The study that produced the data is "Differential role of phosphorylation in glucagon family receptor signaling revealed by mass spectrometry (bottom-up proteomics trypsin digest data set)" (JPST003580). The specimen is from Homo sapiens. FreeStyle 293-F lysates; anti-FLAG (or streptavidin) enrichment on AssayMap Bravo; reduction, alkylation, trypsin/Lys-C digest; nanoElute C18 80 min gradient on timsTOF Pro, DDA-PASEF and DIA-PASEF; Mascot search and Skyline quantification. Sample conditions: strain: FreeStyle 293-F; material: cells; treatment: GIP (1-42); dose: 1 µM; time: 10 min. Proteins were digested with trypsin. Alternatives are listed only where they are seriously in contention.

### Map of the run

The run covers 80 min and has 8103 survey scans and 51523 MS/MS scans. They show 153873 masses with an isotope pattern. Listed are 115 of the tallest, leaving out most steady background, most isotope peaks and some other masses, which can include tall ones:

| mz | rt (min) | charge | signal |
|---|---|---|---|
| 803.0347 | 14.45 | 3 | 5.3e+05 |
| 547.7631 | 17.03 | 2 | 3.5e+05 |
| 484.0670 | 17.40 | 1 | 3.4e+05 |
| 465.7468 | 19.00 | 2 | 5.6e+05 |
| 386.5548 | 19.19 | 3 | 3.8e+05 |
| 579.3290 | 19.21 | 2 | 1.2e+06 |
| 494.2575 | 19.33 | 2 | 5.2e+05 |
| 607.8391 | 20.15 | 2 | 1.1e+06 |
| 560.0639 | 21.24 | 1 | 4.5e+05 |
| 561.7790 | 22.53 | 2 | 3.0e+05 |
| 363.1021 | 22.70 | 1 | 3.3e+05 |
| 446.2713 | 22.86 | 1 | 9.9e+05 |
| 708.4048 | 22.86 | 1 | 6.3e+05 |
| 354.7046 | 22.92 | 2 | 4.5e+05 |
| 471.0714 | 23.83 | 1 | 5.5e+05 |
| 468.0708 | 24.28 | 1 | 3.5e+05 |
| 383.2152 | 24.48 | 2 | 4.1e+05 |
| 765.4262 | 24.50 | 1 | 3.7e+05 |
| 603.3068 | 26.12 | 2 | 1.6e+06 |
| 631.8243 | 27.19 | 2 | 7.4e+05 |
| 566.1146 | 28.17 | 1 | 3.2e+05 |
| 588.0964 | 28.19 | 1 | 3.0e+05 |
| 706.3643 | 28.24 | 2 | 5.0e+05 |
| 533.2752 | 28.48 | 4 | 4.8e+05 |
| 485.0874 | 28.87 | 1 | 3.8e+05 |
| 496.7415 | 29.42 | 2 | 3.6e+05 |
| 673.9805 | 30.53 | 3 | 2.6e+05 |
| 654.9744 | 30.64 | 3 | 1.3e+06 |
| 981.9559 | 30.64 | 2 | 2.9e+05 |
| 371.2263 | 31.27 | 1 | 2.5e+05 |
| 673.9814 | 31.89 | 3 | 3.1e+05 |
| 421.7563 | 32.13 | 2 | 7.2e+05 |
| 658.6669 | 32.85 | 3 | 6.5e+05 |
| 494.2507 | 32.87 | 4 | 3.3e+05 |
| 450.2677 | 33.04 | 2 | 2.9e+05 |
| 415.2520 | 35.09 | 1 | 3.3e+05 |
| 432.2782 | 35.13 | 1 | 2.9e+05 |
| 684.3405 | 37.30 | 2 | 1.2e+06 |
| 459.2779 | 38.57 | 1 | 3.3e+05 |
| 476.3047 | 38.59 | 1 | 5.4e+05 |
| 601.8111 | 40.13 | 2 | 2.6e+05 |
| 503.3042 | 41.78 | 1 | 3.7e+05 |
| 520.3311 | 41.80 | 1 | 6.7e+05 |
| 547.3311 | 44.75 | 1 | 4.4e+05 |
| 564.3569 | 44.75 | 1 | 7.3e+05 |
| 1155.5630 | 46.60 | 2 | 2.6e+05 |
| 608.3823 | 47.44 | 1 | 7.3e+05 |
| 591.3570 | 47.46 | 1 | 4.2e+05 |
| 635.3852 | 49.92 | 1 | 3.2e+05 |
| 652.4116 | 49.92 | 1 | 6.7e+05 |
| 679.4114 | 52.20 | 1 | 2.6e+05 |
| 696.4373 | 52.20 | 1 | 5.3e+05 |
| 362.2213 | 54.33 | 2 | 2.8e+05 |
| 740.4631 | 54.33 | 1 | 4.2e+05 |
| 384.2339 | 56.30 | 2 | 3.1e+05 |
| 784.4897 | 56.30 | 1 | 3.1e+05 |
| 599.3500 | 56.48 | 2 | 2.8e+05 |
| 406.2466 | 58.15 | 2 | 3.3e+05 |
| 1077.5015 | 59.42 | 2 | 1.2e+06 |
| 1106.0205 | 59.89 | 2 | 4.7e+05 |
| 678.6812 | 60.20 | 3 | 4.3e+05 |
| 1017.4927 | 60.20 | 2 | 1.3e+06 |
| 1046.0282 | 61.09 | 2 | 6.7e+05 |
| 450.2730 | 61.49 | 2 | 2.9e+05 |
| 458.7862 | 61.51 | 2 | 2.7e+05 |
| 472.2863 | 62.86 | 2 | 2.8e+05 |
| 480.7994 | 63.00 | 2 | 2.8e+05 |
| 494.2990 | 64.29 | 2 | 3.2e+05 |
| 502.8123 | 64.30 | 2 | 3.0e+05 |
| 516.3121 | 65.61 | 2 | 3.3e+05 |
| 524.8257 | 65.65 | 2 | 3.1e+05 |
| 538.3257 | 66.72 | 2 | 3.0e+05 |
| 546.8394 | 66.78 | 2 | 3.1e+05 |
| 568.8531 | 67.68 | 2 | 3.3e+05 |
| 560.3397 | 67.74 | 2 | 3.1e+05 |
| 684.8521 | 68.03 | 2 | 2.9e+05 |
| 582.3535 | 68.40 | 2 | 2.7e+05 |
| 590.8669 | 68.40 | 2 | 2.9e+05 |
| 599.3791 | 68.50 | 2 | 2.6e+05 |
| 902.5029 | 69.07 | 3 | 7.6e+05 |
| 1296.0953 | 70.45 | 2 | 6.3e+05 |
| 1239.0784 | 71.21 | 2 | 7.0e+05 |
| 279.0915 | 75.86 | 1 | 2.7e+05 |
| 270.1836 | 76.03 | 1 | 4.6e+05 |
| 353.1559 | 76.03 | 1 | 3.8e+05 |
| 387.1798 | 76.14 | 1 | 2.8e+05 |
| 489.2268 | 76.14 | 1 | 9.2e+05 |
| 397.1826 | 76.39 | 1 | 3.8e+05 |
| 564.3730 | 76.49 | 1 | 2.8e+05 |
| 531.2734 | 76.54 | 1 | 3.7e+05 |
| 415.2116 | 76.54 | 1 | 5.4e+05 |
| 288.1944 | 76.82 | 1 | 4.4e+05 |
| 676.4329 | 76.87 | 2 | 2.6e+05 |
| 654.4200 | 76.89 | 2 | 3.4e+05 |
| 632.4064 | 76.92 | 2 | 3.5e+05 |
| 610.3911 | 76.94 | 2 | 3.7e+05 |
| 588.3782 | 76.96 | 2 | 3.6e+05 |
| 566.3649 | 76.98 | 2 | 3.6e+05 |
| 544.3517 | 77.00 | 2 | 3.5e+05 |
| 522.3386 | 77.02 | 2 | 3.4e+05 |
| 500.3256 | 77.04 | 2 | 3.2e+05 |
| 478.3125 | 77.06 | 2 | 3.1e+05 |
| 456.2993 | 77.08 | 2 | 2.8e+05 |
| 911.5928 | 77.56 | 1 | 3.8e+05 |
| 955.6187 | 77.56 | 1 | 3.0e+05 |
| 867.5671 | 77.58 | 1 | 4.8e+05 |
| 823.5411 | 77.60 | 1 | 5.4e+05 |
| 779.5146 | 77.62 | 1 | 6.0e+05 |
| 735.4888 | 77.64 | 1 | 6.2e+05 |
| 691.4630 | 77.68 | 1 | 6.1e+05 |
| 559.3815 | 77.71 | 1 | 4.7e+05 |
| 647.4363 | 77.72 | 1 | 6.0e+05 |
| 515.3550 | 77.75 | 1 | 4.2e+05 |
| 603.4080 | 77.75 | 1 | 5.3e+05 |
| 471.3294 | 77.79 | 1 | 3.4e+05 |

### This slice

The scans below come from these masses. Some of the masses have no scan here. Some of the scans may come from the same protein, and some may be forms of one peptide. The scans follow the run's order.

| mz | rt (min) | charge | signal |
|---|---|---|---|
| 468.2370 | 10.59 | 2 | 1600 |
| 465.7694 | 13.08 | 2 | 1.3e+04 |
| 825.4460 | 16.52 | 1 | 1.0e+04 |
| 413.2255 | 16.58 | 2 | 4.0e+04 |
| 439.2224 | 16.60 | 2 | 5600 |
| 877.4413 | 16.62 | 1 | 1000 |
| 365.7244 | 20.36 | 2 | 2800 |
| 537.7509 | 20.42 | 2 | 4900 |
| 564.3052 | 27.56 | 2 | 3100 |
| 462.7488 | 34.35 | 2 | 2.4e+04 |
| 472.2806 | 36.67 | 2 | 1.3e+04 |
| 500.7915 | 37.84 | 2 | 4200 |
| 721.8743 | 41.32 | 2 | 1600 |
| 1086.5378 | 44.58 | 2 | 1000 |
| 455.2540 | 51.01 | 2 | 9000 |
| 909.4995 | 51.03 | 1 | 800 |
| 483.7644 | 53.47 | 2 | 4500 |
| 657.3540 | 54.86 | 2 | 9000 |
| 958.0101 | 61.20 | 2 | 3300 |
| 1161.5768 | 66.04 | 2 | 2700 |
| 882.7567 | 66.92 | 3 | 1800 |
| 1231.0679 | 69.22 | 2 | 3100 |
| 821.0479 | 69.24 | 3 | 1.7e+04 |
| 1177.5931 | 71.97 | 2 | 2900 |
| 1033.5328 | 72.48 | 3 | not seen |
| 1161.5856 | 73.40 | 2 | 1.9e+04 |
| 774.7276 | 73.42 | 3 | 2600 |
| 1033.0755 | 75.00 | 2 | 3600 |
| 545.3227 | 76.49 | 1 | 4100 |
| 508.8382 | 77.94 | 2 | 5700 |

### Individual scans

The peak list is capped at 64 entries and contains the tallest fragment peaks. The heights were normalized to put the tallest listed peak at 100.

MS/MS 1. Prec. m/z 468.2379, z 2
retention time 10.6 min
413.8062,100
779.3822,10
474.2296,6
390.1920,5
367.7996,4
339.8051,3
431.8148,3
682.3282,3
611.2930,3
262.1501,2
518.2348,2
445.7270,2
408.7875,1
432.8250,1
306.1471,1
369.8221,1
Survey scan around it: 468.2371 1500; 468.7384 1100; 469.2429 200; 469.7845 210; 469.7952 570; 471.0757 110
Top hit: (+57.02)-VPAHPDSR, probability 85%
Peak identities: 262.1501 is y2 | 474.2296 is y4 | 611.2930 is y5 | 306.1471 is y5++ | 682.3282 is y6 | 779.3822 is y7 | 390.1920 is y7++ | 518.2348 is int PAHPD

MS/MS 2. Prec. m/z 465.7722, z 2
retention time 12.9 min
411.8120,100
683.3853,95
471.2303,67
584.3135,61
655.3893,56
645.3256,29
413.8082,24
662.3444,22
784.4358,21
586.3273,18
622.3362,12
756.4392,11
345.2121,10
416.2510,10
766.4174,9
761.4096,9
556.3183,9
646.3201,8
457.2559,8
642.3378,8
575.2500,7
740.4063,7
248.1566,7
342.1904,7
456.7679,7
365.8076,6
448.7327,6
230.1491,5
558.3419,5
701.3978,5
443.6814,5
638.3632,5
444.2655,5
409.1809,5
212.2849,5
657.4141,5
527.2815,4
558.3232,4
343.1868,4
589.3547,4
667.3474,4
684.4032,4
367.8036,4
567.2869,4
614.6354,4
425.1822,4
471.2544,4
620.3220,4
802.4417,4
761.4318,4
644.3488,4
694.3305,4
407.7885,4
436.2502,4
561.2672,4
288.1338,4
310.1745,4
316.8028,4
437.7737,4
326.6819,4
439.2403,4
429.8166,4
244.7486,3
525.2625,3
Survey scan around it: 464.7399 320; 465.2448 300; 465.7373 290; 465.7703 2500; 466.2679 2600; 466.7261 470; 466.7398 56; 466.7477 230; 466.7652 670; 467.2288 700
Top hit: (+57.02)-RQELVTK, probability 25%
Peak identities: 248.1566 is y2 | 589.3547 is y5 | 342.1904 is b2 | 471.2303 is b3 | 584.3135 is b4 | 683.3853 is b5 | 784.4358 is b6 | 230.1491 is y2-H2O | 567.2869 is b4-NH3 | 766.4174 is b6-H2O | 556.3183 is a4 | 655.3893 is a5 | 756.4392 is a6 | 456.7679 is precursor-H2O++ | 457.2559 is precursor-NH3++

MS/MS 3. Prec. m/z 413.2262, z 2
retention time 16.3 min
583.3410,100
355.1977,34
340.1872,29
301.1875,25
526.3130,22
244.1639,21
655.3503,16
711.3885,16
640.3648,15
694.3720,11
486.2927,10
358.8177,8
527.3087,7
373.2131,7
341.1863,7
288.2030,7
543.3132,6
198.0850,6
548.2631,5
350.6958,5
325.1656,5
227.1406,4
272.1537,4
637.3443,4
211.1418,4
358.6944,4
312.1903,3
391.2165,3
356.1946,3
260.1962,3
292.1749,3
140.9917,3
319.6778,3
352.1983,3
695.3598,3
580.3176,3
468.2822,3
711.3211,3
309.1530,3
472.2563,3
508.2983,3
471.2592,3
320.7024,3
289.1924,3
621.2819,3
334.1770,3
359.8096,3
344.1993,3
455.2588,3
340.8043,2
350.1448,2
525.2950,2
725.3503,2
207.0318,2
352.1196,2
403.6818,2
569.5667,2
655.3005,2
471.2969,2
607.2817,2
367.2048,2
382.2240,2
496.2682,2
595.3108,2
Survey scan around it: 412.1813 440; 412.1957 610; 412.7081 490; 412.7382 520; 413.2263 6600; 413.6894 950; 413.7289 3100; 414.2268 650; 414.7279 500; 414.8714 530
Top hit: QNPLEPK, probability 90%
Peak identities: 244.1639 is y2 | 373.2131 is y3 | 486.2927 is y4 | 583.3410 is y5 | 292.1749 is y5++ | 227.1406 is y2-NH3 | 355.1977 is y3-H2O | 468.2822 is y4-H2O | 340.1872 is y6-H2O++ | 211.1418 is int PL

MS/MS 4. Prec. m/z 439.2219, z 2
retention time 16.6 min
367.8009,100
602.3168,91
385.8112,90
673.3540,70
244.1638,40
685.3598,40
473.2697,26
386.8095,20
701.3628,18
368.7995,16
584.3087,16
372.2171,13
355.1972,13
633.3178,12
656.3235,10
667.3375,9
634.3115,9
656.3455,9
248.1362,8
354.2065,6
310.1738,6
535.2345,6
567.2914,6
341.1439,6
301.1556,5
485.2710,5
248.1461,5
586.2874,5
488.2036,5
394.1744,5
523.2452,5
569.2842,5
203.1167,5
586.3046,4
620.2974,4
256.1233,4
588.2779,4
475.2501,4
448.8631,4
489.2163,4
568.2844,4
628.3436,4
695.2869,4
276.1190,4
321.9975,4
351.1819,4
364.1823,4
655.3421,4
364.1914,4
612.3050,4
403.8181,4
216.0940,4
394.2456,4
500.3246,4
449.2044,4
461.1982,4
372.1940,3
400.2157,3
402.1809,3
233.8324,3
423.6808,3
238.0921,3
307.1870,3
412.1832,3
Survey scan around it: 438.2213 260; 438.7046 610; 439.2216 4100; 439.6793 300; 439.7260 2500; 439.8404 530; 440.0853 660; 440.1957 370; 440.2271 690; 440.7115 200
Top hit: (+57.02)-FAETQPK, probability 90%
Peak identities: 244.1638 is y2 | 372.2171 is y3 | 473.2697 is y4 | 602.3168 is y5 | 673.3540 is y6 | 355.1972 is y3-NH3 | 584.3087 is y5-H2O | 655.3421 is y6-H2O | 656.3235 is y6-NH3 | 248.1362 is a2

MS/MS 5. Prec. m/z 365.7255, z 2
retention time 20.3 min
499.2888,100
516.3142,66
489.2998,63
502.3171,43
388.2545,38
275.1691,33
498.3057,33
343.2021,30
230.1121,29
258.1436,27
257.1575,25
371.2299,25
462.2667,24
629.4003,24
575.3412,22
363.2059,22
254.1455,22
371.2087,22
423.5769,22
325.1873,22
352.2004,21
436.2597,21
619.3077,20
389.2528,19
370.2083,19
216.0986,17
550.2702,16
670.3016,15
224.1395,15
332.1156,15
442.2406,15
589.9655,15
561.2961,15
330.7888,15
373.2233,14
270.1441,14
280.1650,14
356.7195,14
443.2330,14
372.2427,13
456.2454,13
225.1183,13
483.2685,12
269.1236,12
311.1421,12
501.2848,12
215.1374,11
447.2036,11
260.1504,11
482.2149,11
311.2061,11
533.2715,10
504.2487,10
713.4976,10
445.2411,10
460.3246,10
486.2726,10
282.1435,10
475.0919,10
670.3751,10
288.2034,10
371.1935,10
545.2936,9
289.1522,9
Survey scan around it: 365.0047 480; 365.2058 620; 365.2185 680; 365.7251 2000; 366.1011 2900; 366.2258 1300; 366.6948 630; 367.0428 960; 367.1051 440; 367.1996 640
Top hit: unknown

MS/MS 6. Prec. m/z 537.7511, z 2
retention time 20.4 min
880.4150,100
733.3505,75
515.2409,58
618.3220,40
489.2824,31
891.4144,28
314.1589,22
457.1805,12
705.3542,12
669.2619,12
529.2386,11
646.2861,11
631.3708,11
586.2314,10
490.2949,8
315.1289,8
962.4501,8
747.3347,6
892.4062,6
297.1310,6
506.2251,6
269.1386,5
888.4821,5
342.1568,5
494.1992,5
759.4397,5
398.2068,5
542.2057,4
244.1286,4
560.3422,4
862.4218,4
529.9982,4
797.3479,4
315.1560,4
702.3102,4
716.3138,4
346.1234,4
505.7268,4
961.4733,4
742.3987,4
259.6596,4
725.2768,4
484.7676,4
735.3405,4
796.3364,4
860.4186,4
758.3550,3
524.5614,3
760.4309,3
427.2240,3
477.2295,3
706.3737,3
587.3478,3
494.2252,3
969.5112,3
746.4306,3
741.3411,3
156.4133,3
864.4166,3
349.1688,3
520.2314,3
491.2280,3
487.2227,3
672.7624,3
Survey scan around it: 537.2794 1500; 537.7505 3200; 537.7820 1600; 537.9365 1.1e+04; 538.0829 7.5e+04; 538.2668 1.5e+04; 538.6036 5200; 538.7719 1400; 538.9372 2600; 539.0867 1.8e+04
Top hit: (+57.02)-HFDETVNR, probability 55% / H(+57.02)FDETVNR, probability 35%
Localization is not certain.
Peak identities, assuming the first: 489.2824 is y4 | 618.3220 is y5 | 733.3505 is y6 | 880.4150 is y7 | 342.1568 is b2 | 457.1805 is b3 | 586.2314 is b4 | 716.3138 is y6-NH3 | 862.4218 is y7-H2O | 669.2619 is b5-H2O | 314.1589 is a2 | 529.2386 is precursor-NH3++ | 346.1234 is int DET

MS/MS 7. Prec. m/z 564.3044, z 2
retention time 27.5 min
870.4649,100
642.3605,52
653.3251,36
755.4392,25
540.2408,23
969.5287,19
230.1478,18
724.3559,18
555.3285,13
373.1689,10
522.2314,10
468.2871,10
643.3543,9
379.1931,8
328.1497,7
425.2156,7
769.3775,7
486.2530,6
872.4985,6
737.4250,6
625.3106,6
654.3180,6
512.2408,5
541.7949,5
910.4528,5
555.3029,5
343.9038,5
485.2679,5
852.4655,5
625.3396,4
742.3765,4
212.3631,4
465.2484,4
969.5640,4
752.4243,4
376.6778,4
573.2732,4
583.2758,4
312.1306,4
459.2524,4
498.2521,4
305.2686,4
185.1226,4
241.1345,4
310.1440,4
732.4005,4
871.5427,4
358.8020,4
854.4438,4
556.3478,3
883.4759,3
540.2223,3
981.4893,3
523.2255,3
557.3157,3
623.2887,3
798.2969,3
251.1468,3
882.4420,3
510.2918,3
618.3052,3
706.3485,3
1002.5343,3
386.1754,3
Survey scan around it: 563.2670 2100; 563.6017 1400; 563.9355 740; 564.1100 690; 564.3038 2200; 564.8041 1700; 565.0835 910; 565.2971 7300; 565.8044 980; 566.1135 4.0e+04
Top hit: (+57.02)-TVDLSSHLAK, probability 85%
Peak identities: 468.2871 is y4 | 555.3285 is y5 | 642.3605 is y6 | 755.4392 is y7 | 870.4649 is y8 | 969.5287 is y9 | 485.2679 is y9++ | 373.1689 is b3 | 486.2530 is b4 | 573.2732 is b5 | 910.4528 is b8 | 981.4893 is b9 | 625.3396 is y6-NH3 | 737.4250 is y7-H2O | 852.4655 is y8-H2O | 230.1478 is a2 | 555.3029 is precursor-H2O++ | 251.1468 is int HL | 312.1306 is int SSH

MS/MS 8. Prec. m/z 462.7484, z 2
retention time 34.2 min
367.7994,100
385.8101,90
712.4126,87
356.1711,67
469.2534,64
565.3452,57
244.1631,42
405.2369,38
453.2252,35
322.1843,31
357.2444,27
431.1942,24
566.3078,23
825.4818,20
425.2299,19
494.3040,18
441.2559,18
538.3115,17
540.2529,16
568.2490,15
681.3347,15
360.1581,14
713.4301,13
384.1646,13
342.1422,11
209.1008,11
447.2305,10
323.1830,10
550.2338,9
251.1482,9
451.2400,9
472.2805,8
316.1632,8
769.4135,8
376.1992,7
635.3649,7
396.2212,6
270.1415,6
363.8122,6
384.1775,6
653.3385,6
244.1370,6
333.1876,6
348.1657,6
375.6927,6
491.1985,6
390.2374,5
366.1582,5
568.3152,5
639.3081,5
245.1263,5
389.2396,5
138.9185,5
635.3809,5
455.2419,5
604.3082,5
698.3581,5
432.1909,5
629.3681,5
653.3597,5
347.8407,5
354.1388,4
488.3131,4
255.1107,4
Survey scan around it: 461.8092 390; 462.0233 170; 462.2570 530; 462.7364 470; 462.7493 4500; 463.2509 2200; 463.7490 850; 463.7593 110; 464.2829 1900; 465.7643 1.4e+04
Top hit: DPFAHLPK, probability 99%
Peak identities: 244.1631 is y2 | 357.2444 is y3 | 494.3040 is y4 | 565.3452 is y5 | 712.4126 is y6 | 405.2369 is y7++ | 360.1581 is b3 | 431.1942 is b4 | 568.2490 is b5 | 681.3347 is b6 | 342.1422 is b3-H2O | 550.2338 is b5-H2O | 540.2529 is a5 | 653.3385 is a6 | 316.1632 is int PFA | 322.1843 is int AHL | 356.1711 is int FAH | 453.2252 is int PFAH | 469.2534 is int FAHL | 566.3078 is int PFAHL

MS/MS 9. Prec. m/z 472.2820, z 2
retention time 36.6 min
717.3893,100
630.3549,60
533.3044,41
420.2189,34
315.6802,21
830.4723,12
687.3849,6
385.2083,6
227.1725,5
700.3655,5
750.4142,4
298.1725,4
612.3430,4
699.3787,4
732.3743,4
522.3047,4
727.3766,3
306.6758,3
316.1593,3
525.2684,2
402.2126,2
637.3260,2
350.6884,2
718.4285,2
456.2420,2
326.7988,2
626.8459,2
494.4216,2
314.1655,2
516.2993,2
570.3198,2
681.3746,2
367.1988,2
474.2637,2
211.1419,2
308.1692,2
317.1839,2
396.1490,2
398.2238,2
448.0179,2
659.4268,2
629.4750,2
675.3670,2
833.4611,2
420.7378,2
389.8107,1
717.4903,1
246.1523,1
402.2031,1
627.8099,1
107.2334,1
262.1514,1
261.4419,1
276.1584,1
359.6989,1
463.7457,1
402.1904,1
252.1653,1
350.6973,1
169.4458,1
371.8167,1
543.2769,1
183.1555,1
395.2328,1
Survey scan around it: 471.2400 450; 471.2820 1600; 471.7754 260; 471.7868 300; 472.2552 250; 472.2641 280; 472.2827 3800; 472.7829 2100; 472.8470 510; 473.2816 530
Top hit: LLSPLSSAR, probability 99%
Peak identities: 246.1523 is y2 | 420.2189 is y4 | 533.3044 is y5 | 630.3549 is y6 | 315.6802 is y6++ | 717.3893 is y7 | 830.4723 is y8 | 227.1725 is b2 | 316.1593 is y3-NH3 | 402.2126 is y4-H2O | 612.3430 is y6-H2O | 306.6758 is y6-H2O++ | 699.3787 is y7-H2O | 700.3655 is y7-NH3 | 350.6884 is y7-NH3++ | 211.1419 is int PL | 298.1725 is int LSP | 385.2083 is int SPLS | 456.2420 is int PLSSA

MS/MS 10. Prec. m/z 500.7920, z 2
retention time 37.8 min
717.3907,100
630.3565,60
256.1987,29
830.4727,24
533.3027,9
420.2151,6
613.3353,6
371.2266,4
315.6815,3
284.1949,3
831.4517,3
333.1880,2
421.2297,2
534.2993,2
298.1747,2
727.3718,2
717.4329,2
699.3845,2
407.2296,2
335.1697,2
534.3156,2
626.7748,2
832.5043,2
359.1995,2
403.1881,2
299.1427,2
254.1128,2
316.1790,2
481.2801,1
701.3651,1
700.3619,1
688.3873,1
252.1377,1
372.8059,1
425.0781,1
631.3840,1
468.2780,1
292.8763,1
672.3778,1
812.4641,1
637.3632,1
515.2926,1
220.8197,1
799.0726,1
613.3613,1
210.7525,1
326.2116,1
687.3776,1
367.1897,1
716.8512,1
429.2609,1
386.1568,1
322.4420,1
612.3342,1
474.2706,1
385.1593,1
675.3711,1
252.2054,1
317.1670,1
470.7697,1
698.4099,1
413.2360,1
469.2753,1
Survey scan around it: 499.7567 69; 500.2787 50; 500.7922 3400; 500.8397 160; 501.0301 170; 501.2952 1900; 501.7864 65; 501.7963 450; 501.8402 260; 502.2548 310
Relative to scan 9, this peptide measures about 57.02 Da heavier. The peaks in common include scan 9's y4, y5, y6, y6++, y7 and y8. Shifted by that mass: scan 9's b2 to 284.1949.
Top hit: (+57.02)-LLSPLSSAR, probability 90%
Peak identities: 333.1880 is y3 | 420.2151 is y4 | 533.3027 is y5 | 630.3565 is y6 | 315.6815 is y6++ | 717.3907 is y7 | 359.1995 is y7++ | 830.4727 is y8 | 284.1949 is b2 | 371.2266 is b3 | 468.2780 is b4 | 403.1881 is y4-NH3 | 515.2926 is y5-H2O | 612.3342 is y6-H2O | 613.3353 is y6-NH3 | 699.3845 is y7-H2O | 700.3619 is y7-NH3 | 812.4641 is y8-H2O | 407.2296 is y8-NH3++ | 256.1987 is a2 | 298.1747 is int LSP

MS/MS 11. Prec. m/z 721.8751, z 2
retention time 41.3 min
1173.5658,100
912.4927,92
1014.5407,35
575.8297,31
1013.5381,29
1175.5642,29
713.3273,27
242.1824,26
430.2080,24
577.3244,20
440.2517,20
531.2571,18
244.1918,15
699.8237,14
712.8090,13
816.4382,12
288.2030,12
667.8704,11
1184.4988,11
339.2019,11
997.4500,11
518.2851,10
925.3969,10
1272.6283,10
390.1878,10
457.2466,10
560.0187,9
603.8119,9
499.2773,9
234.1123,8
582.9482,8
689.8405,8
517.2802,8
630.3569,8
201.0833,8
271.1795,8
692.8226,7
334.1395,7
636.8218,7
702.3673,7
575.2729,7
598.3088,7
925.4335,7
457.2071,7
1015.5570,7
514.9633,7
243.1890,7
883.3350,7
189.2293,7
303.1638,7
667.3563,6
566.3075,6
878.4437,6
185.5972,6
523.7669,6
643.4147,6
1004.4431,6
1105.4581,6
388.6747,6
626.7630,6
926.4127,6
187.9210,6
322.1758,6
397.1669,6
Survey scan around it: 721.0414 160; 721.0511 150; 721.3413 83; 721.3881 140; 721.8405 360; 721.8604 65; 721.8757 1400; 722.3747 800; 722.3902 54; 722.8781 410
Top hit: (+57.02)-IVC(+57.02)TPGQGLGDLR, probability 90%
Peak identities: 288.2030 is y2 | 630.3569 is y6 | 912.4927 is y9 | 1013.5381 is y10 | 1173.5658 is y11 | 1272.6283 is y12 | 636.8218 is y12++ | 430.2080 is b3 | 531.2571 is b4 | 271.1795 is y2-NH3 | 242.1824 is a2 | 1014.5407 is y10 iso1

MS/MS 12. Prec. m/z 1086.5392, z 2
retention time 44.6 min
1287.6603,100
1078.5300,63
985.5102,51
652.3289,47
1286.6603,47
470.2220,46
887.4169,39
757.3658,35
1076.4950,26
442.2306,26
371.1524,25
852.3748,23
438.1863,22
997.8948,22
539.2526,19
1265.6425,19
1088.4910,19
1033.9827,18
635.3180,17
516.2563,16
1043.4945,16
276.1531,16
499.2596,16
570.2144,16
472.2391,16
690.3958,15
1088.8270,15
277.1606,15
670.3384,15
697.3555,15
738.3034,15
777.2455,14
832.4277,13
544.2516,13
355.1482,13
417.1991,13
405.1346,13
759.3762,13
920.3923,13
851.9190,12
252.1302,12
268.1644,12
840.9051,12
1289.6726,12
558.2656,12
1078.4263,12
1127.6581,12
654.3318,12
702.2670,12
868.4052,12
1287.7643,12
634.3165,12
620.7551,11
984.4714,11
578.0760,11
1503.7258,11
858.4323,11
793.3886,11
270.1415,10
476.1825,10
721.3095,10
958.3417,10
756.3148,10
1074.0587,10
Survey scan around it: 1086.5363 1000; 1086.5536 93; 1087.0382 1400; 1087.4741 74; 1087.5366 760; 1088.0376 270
Top hit: DSPAVSLSEPATQQASLDVEK, probability 60%
Peak identities: 276.1531 is y2 | 1286.6603 is y12 | 851.9190 is y16++ | 985.5102 is y19++ | 371.1524 is b4 | 470.2220 is b5 | 670.3384 is b7 | 757.3658 is b8 | 472.2391 is y4-H2O | 635.3180 is y12-NH3++ | 539.2526 is b6-H2O | 652.3289 is b7-H2O | 868.4052 is b9-H2O | 252.1302 is int PAT-H2O | 268.1644 is int PAV | 270.1415 is int PAT

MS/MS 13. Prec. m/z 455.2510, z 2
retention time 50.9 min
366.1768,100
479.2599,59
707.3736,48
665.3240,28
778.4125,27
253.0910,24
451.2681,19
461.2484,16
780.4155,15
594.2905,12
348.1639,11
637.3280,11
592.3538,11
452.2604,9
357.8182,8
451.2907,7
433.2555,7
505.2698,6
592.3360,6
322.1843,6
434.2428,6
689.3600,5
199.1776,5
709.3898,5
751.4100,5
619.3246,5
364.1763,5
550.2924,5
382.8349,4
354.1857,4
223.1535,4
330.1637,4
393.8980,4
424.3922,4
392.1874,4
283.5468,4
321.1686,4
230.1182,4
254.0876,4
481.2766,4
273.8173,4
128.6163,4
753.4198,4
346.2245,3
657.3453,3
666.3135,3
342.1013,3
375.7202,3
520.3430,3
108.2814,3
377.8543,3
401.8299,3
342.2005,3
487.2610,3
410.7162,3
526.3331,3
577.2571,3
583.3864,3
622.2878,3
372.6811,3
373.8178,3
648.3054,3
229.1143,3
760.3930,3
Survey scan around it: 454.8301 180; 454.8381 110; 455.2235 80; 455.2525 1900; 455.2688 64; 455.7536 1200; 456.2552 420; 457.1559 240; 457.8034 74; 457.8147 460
Top hit: IDHILDAL, probability 95%
Peak identities: 229.1143 is b2 | 366.1768 is b3 | 479.2599 is b4 | 592.3538 is b5 | 707.3736 is b6 | 354.1857 is b6++ | 778.4125 is b7 | 526.3331 is y5-H2O | 348.1639 is b3-H2O | 461.2484 is b4-H2O | 689.3600 is b6-H2O | 760.3930 is b7-H2O | 451.2681 is a4 | 253.0910 is int DH | 342.2005 is int ILD

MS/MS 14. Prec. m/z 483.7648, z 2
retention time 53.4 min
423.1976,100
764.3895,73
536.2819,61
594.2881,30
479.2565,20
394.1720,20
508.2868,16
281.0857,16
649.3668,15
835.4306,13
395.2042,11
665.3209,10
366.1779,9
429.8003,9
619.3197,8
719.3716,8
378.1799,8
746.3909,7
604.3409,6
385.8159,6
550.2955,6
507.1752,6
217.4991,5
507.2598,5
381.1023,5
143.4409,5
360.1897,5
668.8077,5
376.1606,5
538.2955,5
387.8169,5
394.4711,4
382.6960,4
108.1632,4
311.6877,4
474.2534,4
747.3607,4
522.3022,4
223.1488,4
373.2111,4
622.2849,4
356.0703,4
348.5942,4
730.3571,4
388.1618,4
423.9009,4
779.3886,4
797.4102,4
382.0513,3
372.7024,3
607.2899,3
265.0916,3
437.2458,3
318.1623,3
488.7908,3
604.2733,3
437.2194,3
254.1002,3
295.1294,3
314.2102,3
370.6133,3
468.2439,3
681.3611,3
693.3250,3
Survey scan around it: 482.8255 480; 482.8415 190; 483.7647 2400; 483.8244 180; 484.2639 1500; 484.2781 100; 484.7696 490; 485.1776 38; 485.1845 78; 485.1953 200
Relative to scan 13, this peptide measures about 57.03 Da heavier. Moved by the same mass, divided by the ion's charge: scan 13's b3 to 423.1976, b4 to 536.2819, b5 to 649.3668, b6 to 764.3895, b6++ to 382.6960.
Top hit: (+57.02)-IDHILDAL, probability 50%
Peak identities: 318.1623 is y3 | 423.1976 is b3 | 536.2819 is b4 | 649.3668 is b5 | 764.3895 is b6 | 382.6960 is b6++ | 835.4306 is b7 | 746.3909 is b6-H2O | 395.2042 is a3 | 508.2868 is a4 | 366.1779 is int DHI | 479.2565 is int DHIL

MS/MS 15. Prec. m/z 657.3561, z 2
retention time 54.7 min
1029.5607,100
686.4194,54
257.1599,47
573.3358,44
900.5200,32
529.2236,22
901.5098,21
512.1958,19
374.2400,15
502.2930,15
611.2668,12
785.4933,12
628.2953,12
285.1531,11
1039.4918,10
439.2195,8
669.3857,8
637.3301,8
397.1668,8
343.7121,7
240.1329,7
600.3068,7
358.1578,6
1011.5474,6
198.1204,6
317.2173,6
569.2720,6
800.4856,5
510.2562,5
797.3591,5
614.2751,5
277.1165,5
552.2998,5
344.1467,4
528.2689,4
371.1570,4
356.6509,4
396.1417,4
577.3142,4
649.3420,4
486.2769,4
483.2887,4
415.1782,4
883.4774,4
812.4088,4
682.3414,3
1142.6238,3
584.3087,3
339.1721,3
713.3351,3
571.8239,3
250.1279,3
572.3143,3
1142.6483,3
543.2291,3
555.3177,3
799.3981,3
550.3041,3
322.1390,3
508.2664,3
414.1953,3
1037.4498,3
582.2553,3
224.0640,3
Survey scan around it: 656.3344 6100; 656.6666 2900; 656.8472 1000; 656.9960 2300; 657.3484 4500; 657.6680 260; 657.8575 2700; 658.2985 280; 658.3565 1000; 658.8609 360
Top hit: (+57.02)-NIEDVIAQGIGK, probability 75%
Peak identities: 317.2173 is y3 | 374.2400 is y4 | 502.2930 is y5 | 573.3358 is y6 | 686.4194 is y7 | 343.7121 is y7++ | 785.4933 is y8 | 900.5200 is y9 | 1029.5607 is y10 | 1142.6483 is y11 | 571.8239 is y11++ | 285.1531 is b2 | 414.1953 is b3 | 529.2236 is b4 | 628.2953 is b5 | 812.4088 is b7 | 669.3857 is y7-NH3 | 883.4774 is y9-NH3 | 1011.5474 is y10-H2O | 397.1668 is b3-NH3 | 512.1958 is b4-NH3 | 611.2668 is b5-NH3 | 257.1599 is a2 | 344.1467 is int EDV | 358.1578 is int IED

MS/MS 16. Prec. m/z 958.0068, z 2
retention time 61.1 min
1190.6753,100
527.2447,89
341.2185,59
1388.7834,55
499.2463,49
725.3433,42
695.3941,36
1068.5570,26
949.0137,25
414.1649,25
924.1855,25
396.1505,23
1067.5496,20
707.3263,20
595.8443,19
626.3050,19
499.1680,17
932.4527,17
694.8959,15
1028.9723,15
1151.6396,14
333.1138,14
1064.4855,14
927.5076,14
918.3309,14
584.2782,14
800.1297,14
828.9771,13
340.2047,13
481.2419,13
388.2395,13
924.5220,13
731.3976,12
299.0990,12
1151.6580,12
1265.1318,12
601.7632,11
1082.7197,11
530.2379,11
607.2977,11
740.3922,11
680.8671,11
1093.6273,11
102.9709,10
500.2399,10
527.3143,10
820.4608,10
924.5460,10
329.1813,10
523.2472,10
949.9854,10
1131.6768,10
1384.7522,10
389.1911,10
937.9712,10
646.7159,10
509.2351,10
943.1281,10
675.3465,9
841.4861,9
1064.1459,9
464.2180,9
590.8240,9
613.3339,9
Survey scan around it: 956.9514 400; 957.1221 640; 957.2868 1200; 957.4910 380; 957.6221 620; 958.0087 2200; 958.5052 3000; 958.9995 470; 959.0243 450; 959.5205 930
Top hit: (+57.02)-DSGPLPTPPGVSLLGEPPK, probability 30%
Peak identities: 341.2185 is y3 | 1093.6273 is y11 | 1190.6753 is y12 | 595.8443 is y12++ | 1388.7834 is y14 | 694.8959 is y14++ | 414.1649 is b4 | 527.2447 is b5 | 725.3433 is b7 | 299.0990 is b3-H2O | 396.1505 is b4-H2O | 509.2351 is b5-H2O | 707.3263 is b7-H2O | 949.0137 is precursor-H2O++

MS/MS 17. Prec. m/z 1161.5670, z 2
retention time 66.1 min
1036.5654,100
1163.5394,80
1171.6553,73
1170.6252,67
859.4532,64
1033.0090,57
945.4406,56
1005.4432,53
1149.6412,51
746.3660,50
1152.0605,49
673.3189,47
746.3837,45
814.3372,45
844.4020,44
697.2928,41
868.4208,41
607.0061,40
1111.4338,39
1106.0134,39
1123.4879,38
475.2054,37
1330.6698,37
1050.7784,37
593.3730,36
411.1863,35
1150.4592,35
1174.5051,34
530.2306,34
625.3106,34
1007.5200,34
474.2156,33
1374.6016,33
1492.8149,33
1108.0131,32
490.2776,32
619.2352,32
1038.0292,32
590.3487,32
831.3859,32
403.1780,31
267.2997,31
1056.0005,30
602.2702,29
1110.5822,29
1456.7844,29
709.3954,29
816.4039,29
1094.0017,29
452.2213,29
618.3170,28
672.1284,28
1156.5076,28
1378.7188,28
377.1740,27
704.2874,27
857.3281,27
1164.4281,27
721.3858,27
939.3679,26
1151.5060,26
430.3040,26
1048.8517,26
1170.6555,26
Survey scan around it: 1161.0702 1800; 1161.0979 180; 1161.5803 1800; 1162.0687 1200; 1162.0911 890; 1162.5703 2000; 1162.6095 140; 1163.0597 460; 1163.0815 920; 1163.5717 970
Top hit: IGSSELQEFC(+57.02)PTILQQLDSR as its M+1 isotope, probability 80% / IGSSELQ(+0.98)EFC(+57.02)PTILQQLDSR, probability 10%
A deamidated peptide is hard to tell from a heavier isotope of the unmodified one.
Peak identities, assuming the first: 377.1740 is y3 | 618.3170 is y5 | 746.3837 is y6 | 859.4532 is y7 | 1170.6555 is y10 | 1330.6698 is y11 | 474.2156 is b5 | 844.4020 is b8 | 1151.5060 is b10 | 816.4039 is a8 | 1152.0605 is precursor-H2O++ | 1171.6553 is y10 iso1

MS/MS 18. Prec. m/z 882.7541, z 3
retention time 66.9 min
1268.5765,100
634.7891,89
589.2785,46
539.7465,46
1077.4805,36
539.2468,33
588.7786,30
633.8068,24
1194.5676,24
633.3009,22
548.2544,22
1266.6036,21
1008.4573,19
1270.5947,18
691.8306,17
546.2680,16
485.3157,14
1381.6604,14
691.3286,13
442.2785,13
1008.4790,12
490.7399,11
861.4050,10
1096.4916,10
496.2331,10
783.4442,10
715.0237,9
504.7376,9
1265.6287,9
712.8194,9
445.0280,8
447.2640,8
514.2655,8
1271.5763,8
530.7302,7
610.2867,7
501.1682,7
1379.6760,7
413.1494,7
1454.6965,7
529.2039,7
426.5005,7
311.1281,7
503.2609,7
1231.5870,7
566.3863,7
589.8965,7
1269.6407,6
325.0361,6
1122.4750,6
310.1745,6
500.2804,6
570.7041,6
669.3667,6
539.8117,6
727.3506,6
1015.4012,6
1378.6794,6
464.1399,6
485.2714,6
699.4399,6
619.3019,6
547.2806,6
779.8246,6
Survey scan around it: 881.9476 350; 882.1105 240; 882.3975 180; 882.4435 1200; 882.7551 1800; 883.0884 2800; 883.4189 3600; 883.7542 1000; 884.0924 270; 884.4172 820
Top hit: none found

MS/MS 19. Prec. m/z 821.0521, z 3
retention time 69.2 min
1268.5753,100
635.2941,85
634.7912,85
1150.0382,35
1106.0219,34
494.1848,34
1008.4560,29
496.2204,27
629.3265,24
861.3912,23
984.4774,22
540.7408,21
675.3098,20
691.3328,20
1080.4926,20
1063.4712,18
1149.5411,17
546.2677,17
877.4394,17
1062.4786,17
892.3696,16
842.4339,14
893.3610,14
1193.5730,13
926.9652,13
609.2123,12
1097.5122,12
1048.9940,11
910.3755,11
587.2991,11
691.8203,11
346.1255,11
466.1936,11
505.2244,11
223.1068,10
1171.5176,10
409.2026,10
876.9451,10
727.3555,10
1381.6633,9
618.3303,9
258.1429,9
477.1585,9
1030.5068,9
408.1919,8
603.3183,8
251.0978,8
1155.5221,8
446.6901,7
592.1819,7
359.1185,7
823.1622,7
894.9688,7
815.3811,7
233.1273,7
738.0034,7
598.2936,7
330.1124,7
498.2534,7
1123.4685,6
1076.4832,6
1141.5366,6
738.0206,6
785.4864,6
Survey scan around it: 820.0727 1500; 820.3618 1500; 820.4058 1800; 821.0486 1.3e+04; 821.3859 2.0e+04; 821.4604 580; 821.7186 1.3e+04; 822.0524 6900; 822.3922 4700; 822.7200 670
Top hit: YSNEDTLSVALPYFWEHFDK, probability 99%
Peak identities: 409.2026 is y3 | 546.2677 is y4 | 675.3098 is y5 | 861.3912 is y6 | 1008.4560 is y7 | 1171.5176 is y8 | 1268.5753 is y9 | 634.7912 is y9++ | 1381.6633 is y10 | 691.3328 is y10++ | 926.9652 is y15++ | 984.4774 is y16++ | 1048.9940 is y17++ | 1106.0219 is y18++ | 1149.5411 is y19++ | 251.0978 is b2 | 494.1848 is b4 | 609.2123 is b5 | 910.3755 is b8 | 1080.4926 is b10 | 1193.5730 is b11 | 496.2204 is y7-NH3++ | 1097.5122 is y18-NH3++ | 477.1585 is b4-NH3 | 592.1819 is b5-NH3 | 892.3696 is b8-H2O | 893.3610 is b8-NH3 | 1062.4786 is b10-H2O | 1063.4712 is b10-NH3 | 223.1068 is a2 | 466.1936 is a4 | 815.3811 is precursor-NH3+++ | 258.1429 is int SVA | 346.1255 is int EDT | 359.1185 is int NED | 408.1919 is int PYF | 635.2941 is y9++ iso1 | 1150.0382 is y19++ iso1

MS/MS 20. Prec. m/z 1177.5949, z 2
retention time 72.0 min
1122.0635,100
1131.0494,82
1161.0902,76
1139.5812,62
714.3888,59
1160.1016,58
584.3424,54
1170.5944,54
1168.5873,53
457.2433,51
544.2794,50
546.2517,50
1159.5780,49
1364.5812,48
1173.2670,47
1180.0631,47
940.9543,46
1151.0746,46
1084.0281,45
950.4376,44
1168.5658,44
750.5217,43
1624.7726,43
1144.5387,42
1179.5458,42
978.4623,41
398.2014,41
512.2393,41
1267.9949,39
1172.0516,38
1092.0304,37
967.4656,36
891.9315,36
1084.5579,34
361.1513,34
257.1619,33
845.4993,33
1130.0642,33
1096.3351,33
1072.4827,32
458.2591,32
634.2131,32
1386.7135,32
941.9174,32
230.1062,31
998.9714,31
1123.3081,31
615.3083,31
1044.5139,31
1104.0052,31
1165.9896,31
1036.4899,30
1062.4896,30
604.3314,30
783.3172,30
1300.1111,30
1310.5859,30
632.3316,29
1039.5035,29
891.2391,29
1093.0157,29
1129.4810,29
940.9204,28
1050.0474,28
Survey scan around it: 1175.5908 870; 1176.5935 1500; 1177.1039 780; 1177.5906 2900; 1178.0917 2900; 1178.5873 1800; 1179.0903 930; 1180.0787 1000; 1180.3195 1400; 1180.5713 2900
Top hit: FSGNLLVSLLGTW(+31.99)SDTSSGGPAR, probability 30% / YGPLSEPGSARAYSNSIVRSSR, probability 20%
The evidence is split between these peptides.
Peak identities, assuming the first: 457.2433 is y5 | 544.2794 is y6 | 1310.5859 is y13 | 632.3316 is b6 | 615.3083 is b6-NH3 | 714.3888 is b7-NH3 | 1168.5873 is precursor-H2O++

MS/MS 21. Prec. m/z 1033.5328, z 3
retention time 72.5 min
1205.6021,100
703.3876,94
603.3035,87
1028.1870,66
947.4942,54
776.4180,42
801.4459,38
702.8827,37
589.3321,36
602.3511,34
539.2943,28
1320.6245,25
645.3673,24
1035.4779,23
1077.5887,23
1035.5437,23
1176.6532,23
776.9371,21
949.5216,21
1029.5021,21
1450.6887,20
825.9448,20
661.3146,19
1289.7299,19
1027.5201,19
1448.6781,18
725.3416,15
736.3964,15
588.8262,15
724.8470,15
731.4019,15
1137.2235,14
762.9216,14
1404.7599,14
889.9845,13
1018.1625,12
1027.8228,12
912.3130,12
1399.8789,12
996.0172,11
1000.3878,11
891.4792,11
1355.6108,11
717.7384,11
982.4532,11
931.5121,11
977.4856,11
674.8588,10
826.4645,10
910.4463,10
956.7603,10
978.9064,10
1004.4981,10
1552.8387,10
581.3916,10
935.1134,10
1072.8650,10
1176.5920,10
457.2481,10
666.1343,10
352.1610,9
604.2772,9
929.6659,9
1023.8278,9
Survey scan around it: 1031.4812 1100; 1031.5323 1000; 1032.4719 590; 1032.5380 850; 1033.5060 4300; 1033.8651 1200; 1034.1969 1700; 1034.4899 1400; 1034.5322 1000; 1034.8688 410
Top hit: none found

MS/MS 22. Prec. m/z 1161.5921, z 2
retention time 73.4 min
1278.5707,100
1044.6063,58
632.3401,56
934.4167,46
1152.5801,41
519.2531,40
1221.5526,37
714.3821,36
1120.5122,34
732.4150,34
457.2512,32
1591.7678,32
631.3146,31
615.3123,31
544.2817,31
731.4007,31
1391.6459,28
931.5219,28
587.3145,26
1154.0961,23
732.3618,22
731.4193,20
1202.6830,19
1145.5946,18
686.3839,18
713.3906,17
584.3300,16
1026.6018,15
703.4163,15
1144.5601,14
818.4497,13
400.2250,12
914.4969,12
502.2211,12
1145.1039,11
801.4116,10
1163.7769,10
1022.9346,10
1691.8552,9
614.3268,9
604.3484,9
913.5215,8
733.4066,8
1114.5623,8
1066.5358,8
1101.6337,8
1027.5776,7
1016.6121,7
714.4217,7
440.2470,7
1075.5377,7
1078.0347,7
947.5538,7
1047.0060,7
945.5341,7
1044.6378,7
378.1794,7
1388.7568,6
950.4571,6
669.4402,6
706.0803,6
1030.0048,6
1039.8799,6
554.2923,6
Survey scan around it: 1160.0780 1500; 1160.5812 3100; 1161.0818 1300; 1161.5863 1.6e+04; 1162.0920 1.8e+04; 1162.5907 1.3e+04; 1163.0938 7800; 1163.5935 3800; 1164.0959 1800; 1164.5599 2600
Top hit: FSGNLLVSLLGTWSDTSSGGPAR, probability 99%
Peak identities: 400.2250 is y4 | 457.2512 is y5 | 544.2817 is y6 | 631.3146 is y7 | 732.3618 is y8 | 934.4167 is y10 | 1120.5122 is y11 | 1221.5526 is y12 | 1278.5707 is y13 | 1391.6459 is y14 | 1591.7678 is y16 | 519.2531 is b5 | 632.3401 is b6 | 731.4007 is b7 | 818.4497 is b8 | 931.5219 is b9 | 1044.6063 is b10 | 1101.6337 is b11 | 1202.6830 is b12 | 1388.7568 is b13 | 1691.8552 is b16 | 502.2211 is b5-NH3 | 614.3268 is b6-H2O | 615.3123 is b6-NH3 | 713.3906 is b7-H2O | 714.3821 is b7-NH3 | 801.4116 is b8-NH3 | 913.5215 is b9-H2O | 914.4969 is b9-NH3 | 1026.6018 is b10-H2O | 1027.5776 is b10-NH3 | 604.3484 is a6 | 703.4163 is a7 | 1016.6121 is a10 | 1152.5801 is precursor-H2O++

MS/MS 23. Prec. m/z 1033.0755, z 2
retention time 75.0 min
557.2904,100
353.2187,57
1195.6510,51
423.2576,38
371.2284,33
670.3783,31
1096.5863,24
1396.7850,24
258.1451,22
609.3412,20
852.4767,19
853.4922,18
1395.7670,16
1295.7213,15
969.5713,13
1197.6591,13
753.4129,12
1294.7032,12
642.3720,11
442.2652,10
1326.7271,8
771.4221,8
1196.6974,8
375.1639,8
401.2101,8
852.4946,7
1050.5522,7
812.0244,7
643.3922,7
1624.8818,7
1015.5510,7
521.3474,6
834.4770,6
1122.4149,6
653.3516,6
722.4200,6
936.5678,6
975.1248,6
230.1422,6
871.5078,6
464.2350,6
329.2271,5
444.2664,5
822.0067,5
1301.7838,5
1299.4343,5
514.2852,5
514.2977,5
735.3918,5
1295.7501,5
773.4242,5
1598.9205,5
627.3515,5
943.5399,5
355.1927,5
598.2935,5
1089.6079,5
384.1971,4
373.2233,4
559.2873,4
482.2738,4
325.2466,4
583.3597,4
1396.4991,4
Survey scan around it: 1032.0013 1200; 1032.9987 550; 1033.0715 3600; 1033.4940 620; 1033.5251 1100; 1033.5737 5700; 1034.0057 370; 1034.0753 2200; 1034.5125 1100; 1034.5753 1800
Top hit: (+57.02)-VTLADITVVC(+57.02)TLLWLYK, probability 75%
Peak identities: 423.2576 is y3 | 609.3412 is y4 | 722.4200 is y5 | 936.5678 is y7 | 1096.5863 is y8 | 1195.6510 is y9 | 1294.7032 is y10 | 1395.7670 is y11 | 258.1451 is b2 | 371.2284 is b3 | 442.2652 is b4 | 557.2904 is b5 | 670.3783 is b6 | 771.4221 is b7 | 969.5713 is b9 | 353.2187 is b3-H2O | 753.4129 is b7-H2O | 852.4767 is b8-H2O | 1624.8818 is b14-H2O | 514.2977 is int TLLW

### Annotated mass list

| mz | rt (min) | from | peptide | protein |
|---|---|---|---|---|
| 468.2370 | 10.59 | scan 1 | (+57.02)-VPAHPDSR | CIAO1 |
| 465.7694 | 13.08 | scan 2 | (+57.02)-RQELVTK (only a guess) | RPN1, if the peptide is right |
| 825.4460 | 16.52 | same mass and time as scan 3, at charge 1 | QNPLEPK | LILRB4 (or a close relative) |
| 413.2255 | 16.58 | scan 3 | QNPLEPK | LILRB4 (or a close relative) |
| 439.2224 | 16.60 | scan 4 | (+57.02)-FAETQPK | EEF1G |
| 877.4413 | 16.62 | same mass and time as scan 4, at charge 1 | (+57.02)-FAETQPK | EEF1G |
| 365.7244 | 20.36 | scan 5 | unassigned | - |
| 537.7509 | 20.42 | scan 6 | (+57.02)-HFDETVNR (site uncertain) | RPN1 |
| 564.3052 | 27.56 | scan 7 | (+57.02)-TVDLSSHLAK | RPN1 |
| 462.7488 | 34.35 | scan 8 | DPFAHLPK | EEF1G |
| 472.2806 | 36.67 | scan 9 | LLSPLSSAR | RAVER1 |
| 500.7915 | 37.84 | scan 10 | (+57.02)-LLSPLSSAR | RAVER1 |
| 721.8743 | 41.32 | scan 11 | (+57.02)-IVC(+57.02)TPGQGLGDLR | TNPO3 |
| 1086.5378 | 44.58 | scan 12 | DSPAVSLSEPATQQASLDVEK (uncertain) | GSE1, if the peptide is right |
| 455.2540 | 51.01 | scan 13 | IDHILDAL | RPN1 |
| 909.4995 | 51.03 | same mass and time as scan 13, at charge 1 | IDHILDAL | RPN1 |
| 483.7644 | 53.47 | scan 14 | (+57.02)-IDHILDAL (uncertain) | RPN1, if the peptide is right |
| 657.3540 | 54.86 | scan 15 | (+57.02)-NIEDVIAQGIGK (uncertain) | RPLP2, if the peptide is right |
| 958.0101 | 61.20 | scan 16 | (+57.02)-DSGPLPTPPGVSLLGEPPK (only a guess) | RAVER1, if the peptide is right |
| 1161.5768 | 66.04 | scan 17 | IGSSELQEFC(+57.02)PTILQQLDSR as its M+1 isotope (uncertain) | SLC39A14 |
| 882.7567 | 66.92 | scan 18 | unassigned | - |
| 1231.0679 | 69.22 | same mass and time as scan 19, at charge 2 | YSNEDTLSVALPYFWEHFDK | EEF1G |
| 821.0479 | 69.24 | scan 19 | YSNEDTLSVALPYFWEHFDK | EEF1G |
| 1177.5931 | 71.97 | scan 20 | FSGNLLVSLLGTW(+31.99)SDTSSGGPAR (only a guess) | SEC61A1, if the peptide is right |
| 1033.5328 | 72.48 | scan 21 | unassigned | - |
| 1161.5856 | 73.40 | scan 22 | FSGNLLVSLLGTWSDTSSGGPAR | SEC61A1 |
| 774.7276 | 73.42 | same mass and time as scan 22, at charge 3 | FSGNLLVSLLGTWSDTSSGGPAR | SEC61A1 |
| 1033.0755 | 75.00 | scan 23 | (+57.02)-VTLADITVVC(+57.02)TLLWLYK (uncertain) | EEF1G, if the peptide is right |
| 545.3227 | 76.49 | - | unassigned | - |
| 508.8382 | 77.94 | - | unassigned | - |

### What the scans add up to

- Scans 4, 8 and 19: 3 peptides of Elongation factor 1-gamma (EEF1G, P26641). These scans cover residues 221-227, 278-285 and 297-316 of its 437 residues. Scan 23 may belong here too.
- Scans 6, 7 and 13: 3 peptides of Dolichyl-diphosphooligosaccharide--protein glycosyltransferase subunit 1 (RPN1, P04843). These scans cover residues 39-48, 495-502 and 600-607 of its 607 residues. Scans 2 and 14 may belong here too.